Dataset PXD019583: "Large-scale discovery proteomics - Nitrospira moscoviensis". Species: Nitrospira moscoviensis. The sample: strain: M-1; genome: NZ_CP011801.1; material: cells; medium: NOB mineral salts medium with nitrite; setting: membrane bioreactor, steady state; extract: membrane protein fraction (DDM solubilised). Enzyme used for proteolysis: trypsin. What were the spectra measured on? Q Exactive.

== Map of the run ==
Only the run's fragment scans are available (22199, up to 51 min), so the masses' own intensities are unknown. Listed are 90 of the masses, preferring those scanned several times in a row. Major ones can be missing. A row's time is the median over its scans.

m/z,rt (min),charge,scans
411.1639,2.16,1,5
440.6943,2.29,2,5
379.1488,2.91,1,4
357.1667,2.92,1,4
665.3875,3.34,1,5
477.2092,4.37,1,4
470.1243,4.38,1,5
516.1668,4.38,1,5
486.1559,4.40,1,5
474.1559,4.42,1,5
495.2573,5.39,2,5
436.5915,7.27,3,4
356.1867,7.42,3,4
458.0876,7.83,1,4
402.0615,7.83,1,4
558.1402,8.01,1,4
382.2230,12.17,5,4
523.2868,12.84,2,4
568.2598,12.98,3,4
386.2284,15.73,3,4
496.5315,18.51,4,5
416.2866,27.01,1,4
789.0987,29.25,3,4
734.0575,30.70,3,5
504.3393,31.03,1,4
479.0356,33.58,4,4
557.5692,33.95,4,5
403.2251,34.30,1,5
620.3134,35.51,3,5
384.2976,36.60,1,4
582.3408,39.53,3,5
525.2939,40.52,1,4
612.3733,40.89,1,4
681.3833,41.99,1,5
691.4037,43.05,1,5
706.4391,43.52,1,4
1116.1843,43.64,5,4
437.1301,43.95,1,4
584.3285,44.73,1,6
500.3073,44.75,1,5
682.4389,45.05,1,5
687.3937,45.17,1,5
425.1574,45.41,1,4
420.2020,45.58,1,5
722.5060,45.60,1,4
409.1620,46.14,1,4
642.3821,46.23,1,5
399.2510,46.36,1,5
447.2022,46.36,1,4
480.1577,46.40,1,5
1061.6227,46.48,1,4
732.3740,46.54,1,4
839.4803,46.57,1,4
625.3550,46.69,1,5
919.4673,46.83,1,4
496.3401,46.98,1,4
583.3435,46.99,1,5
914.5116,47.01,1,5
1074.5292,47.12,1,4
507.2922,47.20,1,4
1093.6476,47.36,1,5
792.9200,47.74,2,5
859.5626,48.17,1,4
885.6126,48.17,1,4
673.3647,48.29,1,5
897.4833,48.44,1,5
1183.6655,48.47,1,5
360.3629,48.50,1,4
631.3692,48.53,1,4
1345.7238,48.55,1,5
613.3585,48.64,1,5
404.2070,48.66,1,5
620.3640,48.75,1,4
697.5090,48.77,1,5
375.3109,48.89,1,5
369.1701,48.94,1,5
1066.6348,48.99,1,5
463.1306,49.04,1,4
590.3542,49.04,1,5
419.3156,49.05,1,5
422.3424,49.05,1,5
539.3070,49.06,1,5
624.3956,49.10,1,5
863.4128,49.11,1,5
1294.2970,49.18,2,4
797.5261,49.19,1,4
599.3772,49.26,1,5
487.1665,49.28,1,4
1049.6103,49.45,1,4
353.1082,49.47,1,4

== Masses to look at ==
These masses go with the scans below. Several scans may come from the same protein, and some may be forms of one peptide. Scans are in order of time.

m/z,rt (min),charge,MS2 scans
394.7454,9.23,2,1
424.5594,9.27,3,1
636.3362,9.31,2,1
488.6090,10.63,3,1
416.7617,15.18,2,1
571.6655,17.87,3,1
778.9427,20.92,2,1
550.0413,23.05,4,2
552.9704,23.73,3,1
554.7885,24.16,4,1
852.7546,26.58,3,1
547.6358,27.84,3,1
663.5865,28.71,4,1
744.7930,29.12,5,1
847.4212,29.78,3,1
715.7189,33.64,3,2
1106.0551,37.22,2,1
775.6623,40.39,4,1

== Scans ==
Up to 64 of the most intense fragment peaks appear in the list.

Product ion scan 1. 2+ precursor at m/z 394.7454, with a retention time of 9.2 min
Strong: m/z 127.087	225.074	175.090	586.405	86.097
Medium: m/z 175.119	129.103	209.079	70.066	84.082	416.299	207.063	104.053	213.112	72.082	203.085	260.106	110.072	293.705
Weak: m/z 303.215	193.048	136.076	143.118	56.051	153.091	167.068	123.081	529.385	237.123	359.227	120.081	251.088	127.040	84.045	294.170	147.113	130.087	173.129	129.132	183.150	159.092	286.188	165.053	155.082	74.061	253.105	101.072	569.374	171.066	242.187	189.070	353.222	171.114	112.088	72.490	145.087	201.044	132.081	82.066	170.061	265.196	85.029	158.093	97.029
Assignment: AMGLIKR
Probability correct: 0.99
Explained peaks:
* 175.090 = a2
* 586.405 = y5
* 86.097 = imm(L/I)
* 175.119 = y1
* 84.082 = imm(K-NH3)
* 416.299 = y3
* 104.053 = imm(M)
* 203.085 = b2
* 260.106 = b3
* 293.705 = y5²⁺
* 303.215 = y2
* 529.385 = y4
* 359.227 = y6²⁺
* 286.188 = y2-NH3
* 569.374 = y5-NH3
* 112.088 = imm(R-NH3)
* 265.196 = y4²⁺
* 158.093 = y1-NH3

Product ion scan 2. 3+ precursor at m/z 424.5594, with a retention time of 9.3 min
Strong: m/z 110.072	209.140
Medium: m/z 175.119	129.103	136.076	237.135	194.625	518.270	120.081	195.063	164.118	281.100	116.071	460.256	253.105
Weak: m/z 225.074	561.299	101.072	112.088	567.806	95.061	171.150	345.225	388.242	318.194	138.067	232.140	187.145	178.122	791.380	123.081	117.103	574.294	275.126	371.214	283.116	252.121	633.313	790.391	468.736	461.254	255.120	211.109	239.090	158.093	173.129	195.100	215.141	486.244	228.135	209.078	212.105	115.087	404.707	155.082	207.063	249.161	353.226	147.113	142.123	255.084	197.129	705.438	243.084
Assignment: HVVQSAFDGRR
Probability correct: 0.99
Explained peaks:
* 110.072 = imm(H)
* 209.140 = a2
* 175.119 = y1
* 237.135 = b2
* 194.625 = y3²⁺
* 518.270 = y9²⁺
* 120.081 = imm(F)
* 101.072 = imm(Q)
* 112.088 = imm(R-NH3)
* 567.806 = y10²⁺
* 388.242 = y3
* 318.194 = b3-H2O
* 791.380 = y7-NH3
* 371.214 = y3-NH3
* 633.313 = y5-NH3
* 790.391 = y7-H2O
* 468.736 = y8²⁺
* 158.093 = y1-NH3
* 486.244 = y4-NH3
* 228.135 = internal-VQ
* 404.707 = y7²⁺

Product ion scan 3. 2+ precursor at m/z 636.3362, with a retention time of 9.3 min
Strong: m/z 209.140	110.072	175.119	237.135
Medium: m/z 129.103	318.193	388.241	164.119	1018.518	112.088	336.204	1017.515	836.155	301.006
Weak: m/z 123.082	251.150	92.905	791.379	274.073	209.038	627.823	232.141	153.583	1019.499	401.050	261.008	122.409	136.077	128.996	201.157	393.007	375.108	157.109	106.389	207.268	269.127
The same neutral mass as scan 2, in a different charge state and at about the same time. The peaks in common include that scan's b2, y1 and y3.
Assignment: HVVQSAFDGRR
Probability correct: 0.90
Explained peaks:
* 209.140 = a2
* 110.072 = imm(H)
* 175.119 = y1
* 237.135 = b2
* 318.193 = b3-H2O
* 388.241 = y3
* 1018.518 = y9-NH3
* 112.088 = imm(R-NH3)
* 336.204 = b3
* 1017.515 = y9-H2O
* 791.379 = y7-NH3
* 627.823 = prec-NH3²⁺
* 157.109 = y1-H2O

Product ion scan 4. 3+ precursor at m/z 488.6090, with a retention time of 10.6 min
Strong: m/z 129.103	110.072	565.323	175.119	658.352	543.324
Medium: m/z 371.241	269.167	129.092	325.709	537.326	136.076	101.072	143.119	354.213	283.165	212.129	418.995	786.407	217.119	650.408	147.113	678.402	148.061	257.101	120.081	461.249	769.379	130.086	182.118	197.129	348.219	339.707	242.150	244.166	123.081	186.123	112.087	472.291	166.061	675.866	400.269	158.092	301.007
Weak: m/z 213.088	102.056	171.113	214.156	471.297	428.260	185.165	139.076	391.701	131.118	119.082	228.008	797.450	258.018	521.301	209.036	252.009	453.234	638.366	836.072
Assignment: IGRTHLQDATPVR
Probability correct: 0.99
Explained peaks:
* 110.072 = imm(H)
* 565.323 = b5
* 175.119 = y1
* 658.352 = y6
* 543.324 = y5
* 371.241 = y3
* 537.326 = a5
* 101.072 = imm(Q)
* 143.119 = a2
* 354.213 = y3-NH3
* 283.165 = b5²⁺
* 786.407 = y7
* 650.408 = a6
* 678.402 = b6
* 461.249 = b8²⁺
* 769.379 = y7-NH3
* 197.129 = internal-PV
* 339.707 = b6²⁺
* 242.150 = internal-LQ
* 186.123 = y3²⁺
* 112.087 = imm(R-NH3)
* 472.291 = y4
* 675.866 = y12²⁺
* 400.269 = a4
* 158.092 = y1-NH3
* 171.113 = b2
* 214.156 = internal-LQ-CO
* 428.260 = b4

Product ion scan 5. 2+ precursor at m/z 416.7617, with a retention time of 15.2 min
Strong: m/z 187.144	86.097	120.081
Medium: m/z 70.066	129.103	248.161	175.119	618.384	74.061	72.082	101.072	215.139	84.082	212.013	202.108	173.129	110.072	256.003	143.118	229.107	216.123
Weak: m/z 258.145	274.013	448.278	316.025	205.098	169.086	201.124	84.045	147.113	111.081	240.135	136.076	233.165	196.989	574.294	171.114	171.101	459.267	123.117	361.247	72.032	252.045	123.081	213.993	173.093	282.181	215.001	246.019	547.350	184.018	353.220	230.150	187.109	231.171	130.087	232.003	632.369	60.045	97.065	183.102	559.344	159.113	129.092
Assignment: TLAVSLTK
Probability correct: 0.99
Explained peaks:
* 187.144 = a2
* 86.097 = imm(L/I)
* 129.103 = y1-H2O
* 248.161 = y2
* 618.384 = y6
* 74.061 = a1
* 72.082 = imm(V)
* 215.139 = b2
* 84.082 = imm(K-NH3)
* 173.129 = internal-SL-CO
* 143.118 = internal-AV-CO
* 258.145 = internal-AVS
* 448.278 = y4
* 201.124 = internal-SL
* 147.113 = y1
* 240.135 = internal-AVS-H2O
* 171.114 = internal-AV
* 361.247 = y3
* 547.350 = y5
* 230.150 = y2-H2O
* 187.109 = internal-VS
* 130.087 = y1-NH3
* 60.045 = imm(S)
* 159.113 = internal-VS-CO

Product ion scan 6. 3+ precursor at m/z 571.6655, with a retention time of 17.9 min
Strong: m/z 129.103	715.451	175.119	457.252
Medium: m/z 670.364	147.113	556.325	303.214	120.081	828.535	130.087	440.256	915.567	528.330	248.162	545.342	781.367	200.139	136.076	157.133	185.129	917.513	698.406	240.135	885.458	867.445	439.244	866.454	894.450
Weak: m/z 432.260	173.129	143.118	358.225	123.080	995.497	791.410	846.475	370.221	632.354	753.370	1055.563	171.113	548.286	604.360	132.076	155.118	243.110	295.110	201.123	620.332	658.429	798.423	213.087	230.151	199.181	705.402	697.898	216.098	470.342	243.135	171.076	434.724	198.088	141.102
Assignment: RAAASVNQSLGLLEKR
Probability correct: 0.99
Explained peaks:
* 715.451 = y6
* 175.119 = y1
* 457.252 = b5
* 670.364 = b7
* 556.325 = b6
* 303.214 = y2
* 828.535 = y7
* 915.567 = y8
* 528.330 = a6
* 545.342 = y4
* 885.458 = b9
* 867.445 = b9-H2O
* 439.244 = b5-H2O
* 432.260 = y3
* 173.129 = internal-SL-CO
* 143.118 = internal-LG-CO
* 358.225 = y6²⁺
* 370.221 = b4
* 632.354 = b13-H2O²⁺
* 1055.563 = b11
* 171.113 = internal-LG
* 243.110 = internal-NQ
* 201.123 = internal-SL
* 658.429 = y5
* 798.423 = b8
* 216.098 = internal-QS
* 243.135 = internal-LE
* 434.724 = b9-NH3²⁺
* 198.088 = internal-QS-H2O

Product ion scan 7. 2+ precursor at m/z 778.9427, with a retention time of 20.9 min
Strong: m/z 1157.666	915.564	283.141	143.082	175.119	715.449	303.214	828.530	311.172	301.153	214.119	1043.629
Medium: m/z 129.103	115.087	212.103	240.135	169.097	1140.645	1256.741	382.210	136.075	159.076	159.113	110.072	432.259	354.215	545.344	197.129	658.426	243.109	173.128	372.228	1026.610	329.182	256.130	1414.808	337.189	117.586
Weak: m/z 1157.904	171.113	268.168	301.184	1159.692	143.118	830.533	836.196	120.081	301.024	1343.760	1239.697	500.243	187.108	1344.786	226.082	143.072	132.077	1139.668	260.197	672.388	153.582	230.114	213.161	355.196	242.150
Relative to scan 6, the neutral mass is about 156.10 Da lighter. Recurring here: that scan's y1, y2, y3, y4, y5, y6, y7 and y8. Moved by the same mass: that scan's b4 to 214.119 (b3 here), b5 to 301.153 (b4 here).
Assignment: AAASVNQSLGLLEKR
Probability correct: 0.99
Explained peaks:
* 1157.666 = y10
* 915.564 = y8
* 283.141 = b4-H2O
* 143.082 = b2
* 175.119 = y1
* 715.449 = y6
* 303.214 = y2
* 828.530 = y7
* 311.172 = internal-QSL-H2O
* 301.153 = b4
* 214.119 = b3
* 1043.629 = y9
* 115.087 = a2
* 212.103 = internal-AAS-H2O
* 169.097 = internal-SV-H2O
* 1140.645 = y10-NH3
* 1256.741 = y11
* 382.210 = b5-H2O
* 159.076 = internal-AS
* 159.113 = internal-SV-CO
* 432.259 = y3
* 545.344 = y4
* 658.426 = y5
* 243.109 = internal-NQ
* 329.182 = internal-QSL
* 1414.808 = y13
* 171.113 = internal-LG
* 143.118 = internal-LG-CO
* 1343.760 = y12
* 187.108 = internal-SV
* 672.388 = y12²⁺
* 230.114 = internal-AAS

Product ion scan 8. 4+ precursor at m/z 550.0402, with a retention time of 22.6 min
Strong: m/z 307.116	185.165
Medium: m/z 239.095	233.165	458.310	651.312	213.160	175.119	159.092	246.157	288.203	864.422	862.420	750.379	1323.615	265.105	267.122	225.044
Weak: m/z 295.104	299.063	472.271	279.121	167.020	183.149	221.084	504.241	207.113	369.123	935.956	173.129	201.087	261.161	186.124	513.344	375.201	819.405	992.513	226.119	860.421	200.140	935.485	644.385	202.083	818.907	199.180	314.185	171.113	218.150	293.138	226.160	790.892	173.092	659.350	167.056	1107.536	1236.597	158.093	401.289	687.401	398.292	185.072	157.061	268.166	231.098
Assignment: IVIFSGGAKSEDKNVFEEAR with an M+1 precursor
Probability correct: 0.99
Explained peaks:
* 185.165 = a2
* 651.312 = y5
* 213.160 = b2
* 175.119 = y1
* 246.157 = y2
* 864.422 = y7
* 862.420 = y16²⁺
* 750.379 = y6
* 1323.615 = y11
* 472.271 = b10-NH3²⁺
* 504.241 = y4
* 935.956 = y17²⁺
* 375.201 = y3
* 819.405 = y15²⁺ isotope
* 992.513 = y8
* 202.083 = internal-SGG
* 818.907 = y15²⁺
* 314.185 = internal-GGAK
* 1107.536 = y9
* 1236.597 = y10
* 158.093 = y1-NH3

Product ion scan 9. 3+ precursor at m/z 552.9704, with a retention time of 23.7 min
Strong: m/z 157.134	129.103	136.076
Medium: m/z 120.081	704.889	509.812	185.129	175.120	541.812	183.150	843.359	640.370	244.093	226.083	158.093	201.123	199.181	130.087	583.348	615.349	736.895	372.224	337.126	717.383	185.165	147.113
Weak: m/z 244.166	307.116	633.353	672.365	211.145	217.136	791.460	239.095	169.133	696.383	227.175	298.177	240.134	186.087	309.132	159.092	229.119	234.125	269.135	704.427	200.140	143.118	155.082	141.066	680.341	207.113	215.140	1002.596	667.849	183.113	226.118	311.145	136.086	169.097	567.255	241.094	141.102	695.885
Assignment: AIENFPISPLRM[+15.9949]PR
Probability correct: 0.90
Explained peaks:
* 157.134 = a2
* 120.081 = imm(F)
* 704.889 = y12-CH4SO²⁺
* 509.812 = y9-CH4SO²⁺
* 185.129 = b2
* 175.120 = y1
* 541.812 = y9²⁺
* 640.370 = y11-CH4SO²⁺
* 158.093 = y1-NH3
* 583.348 = y10-CH4SO²⁺
* 615.349 = y10²⁺
* 736.895 = y12²⁺
* 672.365 = y11²⁺
* 298.177 = internal-PIS

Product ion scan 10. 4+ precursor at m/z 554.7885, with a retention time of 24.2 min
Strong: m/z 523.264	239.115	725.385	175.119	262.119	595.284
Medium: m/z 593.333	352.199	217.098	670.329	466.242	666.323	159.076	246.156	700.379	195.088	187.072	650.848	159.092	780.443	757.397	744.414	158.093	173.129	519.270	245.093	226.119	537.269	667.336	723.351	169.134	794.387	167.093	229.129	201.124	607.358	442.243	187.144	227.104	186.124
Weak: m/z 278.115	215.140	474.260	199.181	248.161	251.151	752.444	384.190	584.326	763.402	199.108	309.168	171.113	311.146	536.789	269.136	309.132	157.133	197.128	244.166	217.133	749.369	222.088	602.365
Assignment: THLQDATPVRLGQEFGGYAR
Probability correct: 0.99
Explained peaks:
* 523.264 = y5
* 239.115 = b2
* 725.385 = y13²⁺
* 175.119 = y1
* 262.119 = internal-FGG
* 595.284 = b5
* 352.199 = b3
* 670.329 = y6
* 466.242 = y4
* 666.323 = b6
* 159.076 = internal-DA-CO
* 246.156 = y2
* 700.379 = b13-H2O²⁺
* 187.072 = internal-DA
* 158.093 = y1-NH3
* 169.134 = internal-PV-CO
* 229.129 = y2-NH3
* 278.115 = internal-GGY
* 251.151 = internal-HL
* 384.190 = b7²⁺
* 199.108 = internal-TP
* 171.113 = internal-LG
* 197.128 = internal-PV

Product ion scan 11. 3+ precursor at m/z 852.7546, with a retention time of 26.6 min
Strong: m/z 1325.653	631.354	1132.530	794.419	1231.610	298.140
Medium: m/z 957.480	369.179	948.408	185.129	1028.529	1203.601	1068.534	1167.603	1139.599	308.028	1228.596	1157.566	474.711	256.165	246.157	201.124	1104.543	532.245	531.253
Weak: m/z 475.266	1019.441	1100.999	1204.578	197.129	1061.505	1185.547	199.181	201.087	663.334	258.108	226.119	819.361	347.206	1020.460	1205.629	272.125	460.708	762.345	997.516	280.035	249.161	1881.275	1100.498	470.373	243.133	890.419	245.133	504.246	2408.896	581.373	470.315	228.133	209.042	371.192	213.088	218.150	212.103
Assignment: IERDTM[+15.9949]GELAVPAEAYYGVQTAR
Probability correct: 0.99
Explained peaks:
* 1325.653 = y12
* 631.354 = y6
* 1132.530 = b10
* 794.419 = y7
* 1231.610 = b11
* 298.140 = internal-PAE
* 957.480 = y8
* 369.179 = internal-PAEA
* 948.408 = b8
* 185.129 = internal-LA
* 1028.529 = y9
* 1203.601 = a11
* 1068.534 = b10-CH4SO
* 1167.603 = b11-CH4SO
* 1228.596 = y11
* 1157.566 = y10
* 474.711 = b8²⁺
* 246.157 = y2
* 1104.543 = a10
* 532.245 = internal-PAEAY
* 531.253 = b9²⁺
* 475.266 = y4
* 197.129 = internal-VP
* 1061.505 = b9
* 201.087 = internal-AE
* 663.334 = y12²⁺
* 819.361 = b7
* 347.206 = y3
* 272.125 = internal-AEA
* 762.345 = b6
* 243.133 = b2
* 371.192 = internal-GELA

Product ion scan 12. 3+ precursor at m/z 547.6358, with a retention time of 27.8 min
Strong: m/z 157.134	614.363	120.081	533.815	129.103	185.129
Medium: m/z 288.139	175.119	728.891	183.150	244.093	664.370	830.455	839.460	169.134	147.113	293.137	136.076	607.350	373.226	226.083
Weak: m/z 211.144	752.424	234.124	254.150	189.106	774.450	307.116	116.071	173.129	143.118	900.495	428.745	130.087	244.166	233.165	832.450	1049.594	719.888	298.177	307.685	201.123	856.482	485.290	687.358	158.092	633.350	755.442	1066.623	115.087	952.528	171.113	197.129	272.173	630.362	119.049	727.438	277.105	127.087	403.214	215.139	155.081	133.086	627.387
Relative to scan 9, the neutral mass is about 16.00 Da lighter. The peaks in common include scan 9's b2 and y1. Shifted by that mass, divided by the ion's charge: scan 9's y9²⁺ to 533.815, y10²⁺ to 607.350, y11²⁺ to 664.370, y12²⁺ to 728.891.
Assignment: AIENFPISPLRMPR
Probability correct: 0.99
Explained peaks:
* 157.134 = a2
* 120.081 = imm(F)
* 533.815 = y9²⁺
* 185.129 = b2
* 175.119 = y1
* 728.891 = y12²⁺
* 183.150 = internal-PI-CO
* 244.093 = internal-EN
* 664.370 = y11²⁺
* 839.460 = y7-NH3
* 607.350 = y10²⁺
* 226.083 = internal-EN-H2O
* 211.144 = internal-PI
* 752.424 = y6-NH3
* 173.129 = internal-IS-CO
* 428.745 = y7²⁺
* 1049.594 = y9-NH3
* 719.888 = y12-H2O²⁺
* 298.177 = internal-PIS
* 201.123 = internal-IS
* 856.482 = y7
* 485.290 = y8²⁺
* 158.092 = y1-NH3
* 1066.623 = y9
* 272.173 = y2
* 403.214 = y3

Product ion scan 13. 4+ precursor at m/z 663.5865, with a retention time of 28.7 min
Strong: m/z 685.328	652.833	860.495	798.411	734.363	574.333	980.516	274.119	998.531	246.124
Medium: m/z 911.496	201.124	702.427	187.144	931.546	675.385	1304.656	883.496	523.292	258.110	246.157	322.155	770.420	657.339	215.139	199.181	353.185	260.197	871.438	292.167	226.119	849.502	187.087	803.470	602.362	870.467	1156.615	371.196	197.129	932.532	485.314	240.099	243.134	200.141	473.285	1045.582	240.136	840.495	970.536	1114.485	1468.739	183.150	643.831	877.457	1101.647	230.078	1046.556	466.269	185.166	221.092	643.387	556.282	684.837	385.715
Assignment: GDRVQEILSWYGSDNAGTKTNLAR
Probability correct: 0.99
Explained peaks:
* 685.328 = b6
* 652.833 = y13²⁺
* 860.495 = y8
* 798.411 = b7
* 734.363 = y14²⁺
* 574.333 = y5
* 980.516 = b9-H2O
* 274.119 = internal-SW
* 998.531 = b9
* 246.124 = internal-SW-CO
* 911.496 = b8
* 201.124 = internal-LS
* 702.427 = y6
* 1304.656 = y13
* 883.496 = a8
* 523.292 = y10²⁺
* 258.110 = internal-QE
* 246.157 = y2
* 770.420 = a7
* 215.139 = internal-EI-CO
* 353.185 = internal-QEI-H2O
* 803.470 = y7
* 371.196 = internal-QEI
* 240.099 = internal-QE-H2O
* 243.134 = internal-EI
* 473.285 = y4
* 1045.582 = y10
* 970.536 = a9
* 643.831 = y13-H2O²⁺
* 230.078 = internal-DN
* 466.269 = y9²⁺
* 221.092 = internal-YG
* 556.282 = b5

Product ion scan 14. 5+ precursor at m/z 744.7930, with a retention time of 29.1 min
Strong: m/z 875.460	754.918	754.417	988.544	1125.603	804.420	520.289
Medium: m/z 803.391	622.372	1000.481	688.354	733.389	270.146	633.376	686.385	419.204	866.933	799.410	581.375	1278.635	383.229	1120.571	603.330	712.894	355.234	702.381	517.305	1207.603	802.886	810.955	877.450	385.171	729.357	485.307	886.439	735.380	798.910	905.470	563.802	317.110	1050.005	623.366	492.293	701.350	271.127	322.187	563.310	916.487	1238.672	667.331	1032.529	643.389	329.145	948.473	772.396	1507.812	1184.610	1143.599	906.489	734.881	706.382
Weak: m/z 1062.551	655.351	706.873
Assignment: GSKLVHPNDHVNLGQSSNDVIPTAIHIAASETIQR with an M+1 precursor
Probability correct: 0.95
Explained peaks:
* 875.460 = y8
* 754.918 = y14²⁺ isotope
* 754.417 = y14²⁺
* 988.544 = y9
* 1125.603 = y10
* 804.420 = y7
* 520.289 = internal-PTAIH
* 622.372 = b6
* 1000.481 = b19²⁺
* 733.389 = y6
* 270.146 = internal-PTA
* 799.410 = b15²⁺ isotope
* 383.229 = internal-IPTA
* 702.381 = b7-NH3
* 517.305 = y4
* 810.955 = y15²⁺
* 877.450 = b17-NH3²⁺
* 485.307 = b5
* 735.380 = b14²⁺ isotope
* 798.910 = b15²⁺
* 317.110 = internal-SND
* 1050.005 = b20²⁺
* 322.187 = internal-AIH
* 563.310 = y10²⁺
* 1238.672 = y11
* 667.331 = b19³⁺
* 329.145 = internal-NDV
* 948.473 = b9
* 1507.812 = y14
* 1184.610 = b11
* 734.881 = b14²⁺
* 706.382 = b13²⁺

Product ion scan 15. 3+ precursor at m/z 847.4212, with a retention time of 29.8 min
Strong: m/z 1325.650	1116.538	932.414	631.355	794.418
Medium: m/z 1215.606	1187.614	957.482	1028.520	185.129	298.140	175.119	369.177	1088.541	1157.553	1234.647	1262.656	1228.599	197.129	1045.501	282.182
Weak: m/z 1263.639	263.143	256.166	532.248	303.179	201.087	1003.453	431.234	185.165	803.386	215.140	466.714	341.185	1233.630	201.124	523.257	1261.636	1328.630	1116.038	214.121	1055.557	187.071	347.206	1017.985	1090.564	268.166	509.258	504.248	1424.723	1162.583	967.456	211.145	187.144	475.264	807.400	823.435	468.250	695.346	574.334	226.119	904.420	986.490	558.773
Against scan 11, this peptide measures about 16.00 Da lighter. Shared peaks include scan 11's y4, y6, y7, y8, y9, y10, y11 and y12. Shifted by that mass, divided by the ion's charge: that scan's b8 to 932.414, b8²⁺ to 466.714, b9 to 1045.501, b9²⁺ to 523.257, b10 to 1116.538.
Assignment: IERDTMGELAVPAEAYYGVQTAR
Probability correct: 0.99
Explained peaks:
* 1325.650 = y12
* 1116.538 = b10
* 932.414 = b8
* 631.355 = y6
* 794.418 = y7
* 1215.606 = b11
* 1187.614 = a11
* 957.482 = y8
* 1028.520 = y9
* 185.129 = internal-LA
* 298.140 = internal-PAE
* 175.119 = y1
* 369.177 = internal-PAEA
* 1088.541 = a10
* 1157.553 = y10
* 1228.599 = y11
* 197.129 = internal-VP
* 1045.501 = b9
* 201.087 = internal-AE
* 215.140 = a2
* 466.714 = b8²⁺
* 523.257 = b9²⁺
* 187.071 = internal-GE
* 347.206 = y3
* 268.166 = internal-AVP
* 1424.723 = y13
* 475.264 = y4
* 574.334 = y5
* 904.420 = a8
* 558.773 = b10²⁺

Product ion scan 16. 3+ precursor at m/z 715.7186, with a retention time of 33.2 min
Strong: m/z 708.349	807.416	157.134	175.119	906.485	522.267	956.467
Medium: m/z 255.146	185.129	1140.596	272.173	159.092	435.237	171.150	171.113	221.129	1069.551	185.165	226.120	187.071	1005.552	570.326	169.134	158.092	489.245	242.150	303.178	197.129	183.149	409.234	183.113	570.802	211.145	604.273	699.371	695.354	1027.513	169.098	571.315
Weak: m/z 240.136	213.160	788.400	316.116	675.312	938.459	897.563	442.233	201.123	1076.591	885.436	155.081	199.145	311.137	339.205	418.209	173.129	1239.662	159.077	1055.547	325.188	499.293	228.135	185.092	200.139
Assignment: AIGEEAKEAGLAVVVWSYPR
Probability correct: 0.98
Explained peaks:
* 708.349 = y5
* 807.416 = y6
* 157.134 = a2
* 175.119 = y1
* 906.485 = y7
* 522.267 = y4
* 956.467 = b10
* 255.146 = y2-NH3
* 185.129 = b2
* 1140.596 = b12
* 272.173 = y2
* 159.092 = imm(W)
* 435.237 = y3
* 171.150 = internal-VV-CO
* 171.113 = internal-IG
* 1069.551 = b11
* 187.071 = internal-GE
* 1005.552 = y8
* 158.092 = y1-NH3
* 242.150 = b3
* 570.802 = b12²⁺
* 699.371 = b7
* 316.116 = internal-GEE
* 938.459 = b10-H2O
* 1076.591 = y9
* 199.145 = internal-VV
* 418.209 = y3-NH3
* 1239.662 = b13
* 159.077 = internal-GE-CO
* 200.139 = internal-AK

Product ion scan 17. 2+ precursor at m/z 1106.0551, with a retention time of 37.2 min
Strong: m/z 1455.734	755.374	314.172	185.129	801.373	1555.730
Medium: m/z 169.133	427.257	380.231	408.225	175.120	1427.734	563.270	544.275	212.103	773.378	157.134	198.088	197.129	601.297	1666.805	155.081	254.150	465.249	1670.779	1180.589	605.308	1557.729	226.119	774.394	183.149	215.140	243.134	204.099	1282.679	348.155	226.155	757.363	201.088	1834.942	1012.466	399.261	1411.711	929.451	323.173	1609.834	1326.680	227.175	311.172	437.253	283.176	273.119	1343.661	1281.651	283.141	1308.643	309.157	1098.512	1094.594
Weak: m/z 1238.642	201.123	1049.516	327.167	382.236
Assignment: LAELLDPWRMTEPGGPVGSAGG with an M+1 precursor
Probability correct: 0.99
Explained peaks:
* 1455.734 = b12
* 755.374 = y10
* 314.172 = b3
* 185.129 = b2
* 801.373 = internal-PWRMTE
* 1555.730 = y16
* 169.133 = internal-PV-CO
* 427.257 = b4
* 408.225 = internal-PGGPV
* 1427.734 = a12
* 544.275 = y7
* 212.103 = internal-PGG
* 157.134 = a2
* 197.129 = internal-PV
* 601.297 = y8
* 1666.805 = b15
* 155.081 = internal-PG
* 254.150 = internal-GPV
* 465.249 = internal-PGGPVG
* 1670.779 = y17
* 215.140 = internal-EL-CO
* 243.134 = internal-EL
* 204.099 = y3
* 348.155 = y5
* 201.088 = internal-AE
* 399.261 = a4
* 1609.834 = b14
* 1326.680 = b11
* 227.175 = internal-LL
* 311.172 = internal-GGPV
* 273.119 = y4-H2O
* 309.157 = internal-PGGP
* 1094.594 = b9

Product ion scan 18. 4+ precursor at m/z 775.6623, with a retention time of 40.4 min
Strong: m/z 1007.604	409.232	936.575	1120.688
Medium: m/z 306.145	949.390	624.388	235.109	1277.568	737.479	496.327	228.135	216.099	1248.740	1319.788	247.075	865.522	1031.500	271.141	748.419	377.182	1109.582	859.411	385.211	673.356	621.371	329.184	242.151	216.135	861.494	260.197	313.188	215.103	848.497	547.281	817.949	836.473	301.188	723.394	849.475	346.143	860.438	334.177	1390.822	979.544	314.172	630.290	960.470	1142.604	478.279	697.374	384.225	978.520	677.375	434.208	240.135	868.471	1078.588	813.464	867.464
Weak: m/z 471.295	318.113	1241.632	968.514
Assignment: GSALSKEGETAMDVVAYAAQIAAQLGAHVIK
Probability correct: 0.99
Explained peaks:
* 1007.604 = y10
* 936.575 = y9
* 1120.688 = y11
* 306.145 = internal-AYA
* 624.388 = y6
* 235.109 = internal-AY
* 1277.568 = b13
* 737.479 = y7
* 496.327 = y4
* 216.099 = b3
* 1248.740 = y12
* 1319.788 = y13
* 247.075 = internal-MD
* 865.522 = y8
* 1031.500 = b11
* 271.141 = internal-AAQ
* 377.182 = internal-AYAA
* 859.411 = b9
* 385.211 = internal-DVVA
* 673.356 = b7
* 329.184 = b4
* 242.151 = internal-QI
* 216.135 = internal-SK
* 260.197 = y2
* 313.188 = internal-AQI
* 215.103 = internal-DV
* 848.497 = y8-NH3
* 301.188 = a4
* 346.143 = internal-MDV
* 334.177 = internal-VAY
* 1390.822 = y14
* 314.172 = internal-DVV
* 630.290 = b13-H2O²⁺
* 960.470 = b10
* 384.225 = internal-AAQI
* 434.208 = internal-YAAQ
* 318.113 = internal-AMD

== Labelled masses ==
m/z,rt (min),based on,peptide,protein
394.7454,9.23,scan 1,AMGLIKR,fumC
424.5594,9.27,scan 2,HVVQSAFDGRR,fbaB
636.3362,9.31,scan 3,HVVQSAFDGRR,fbaB
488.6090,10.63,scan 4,IGRTHLQDATPVR,fumC
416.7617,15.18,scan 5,TLAVSLTK,fumC
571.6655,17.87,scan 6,RAAASVNQSLGLLEKR,fumC
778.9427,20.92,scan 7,AAASVNQSLGLLEKR,fumC
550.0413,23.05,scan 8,IVIFSGGAKSEDKNVFEEAR with an M+1 precursor,fbaB
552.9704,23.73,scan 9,AIENFPISPLRM[+15.9949]PR,fumC
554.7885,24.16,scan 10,THLQDATPVRLGQEFGGYAR,fumC
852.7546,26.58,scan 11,IERDTM[+15.9949]GELAVPAEAYYGVQTAR,fumC
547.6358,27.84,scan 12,AIENFPISPLRMPR,fumC
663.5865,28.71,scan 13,GDRVQEILSWYGSDNAGTKTNLAR,fbaB
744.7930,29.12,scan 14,GSKLVHPNDHVNLGQSSNDVIPTAIHIAASETIQR with an M+1 precursor,fumC
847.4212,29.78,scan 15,IERDTMGELAVPAEAYYGVQTAR,fumC
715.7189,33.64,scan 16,AIGEEAKEAGLAVVVWSYPR,fbaB
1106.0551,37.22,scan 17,LAELLDPWRMTEPGGPVGSAGG with an M+1 precursor,fumC
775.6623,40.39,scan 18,GSALSKEGETAMDVVAYAAQIAAQLGAHVIK,fbaB

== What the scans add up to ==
- Scans 1, 4, 5, 6, 7, 9, 10, 11, 12, 14, 15 and 17: 10 peptides of Fumarate hydratase class II (fumC, A0A0K2GC26). These scans cover residues 21-57, 62-83, 138-172, 198-220, 297-304 and 464-485 of its 485 residues.
- Scans 2, 3, 8, 13, 16 and 18: 5 peptides of fructose-bisphosphate aldolase (fbaB, A0A0K2GFX6). These scans cover residues 2-25, 154-204 and 237-267 of its 307 residues.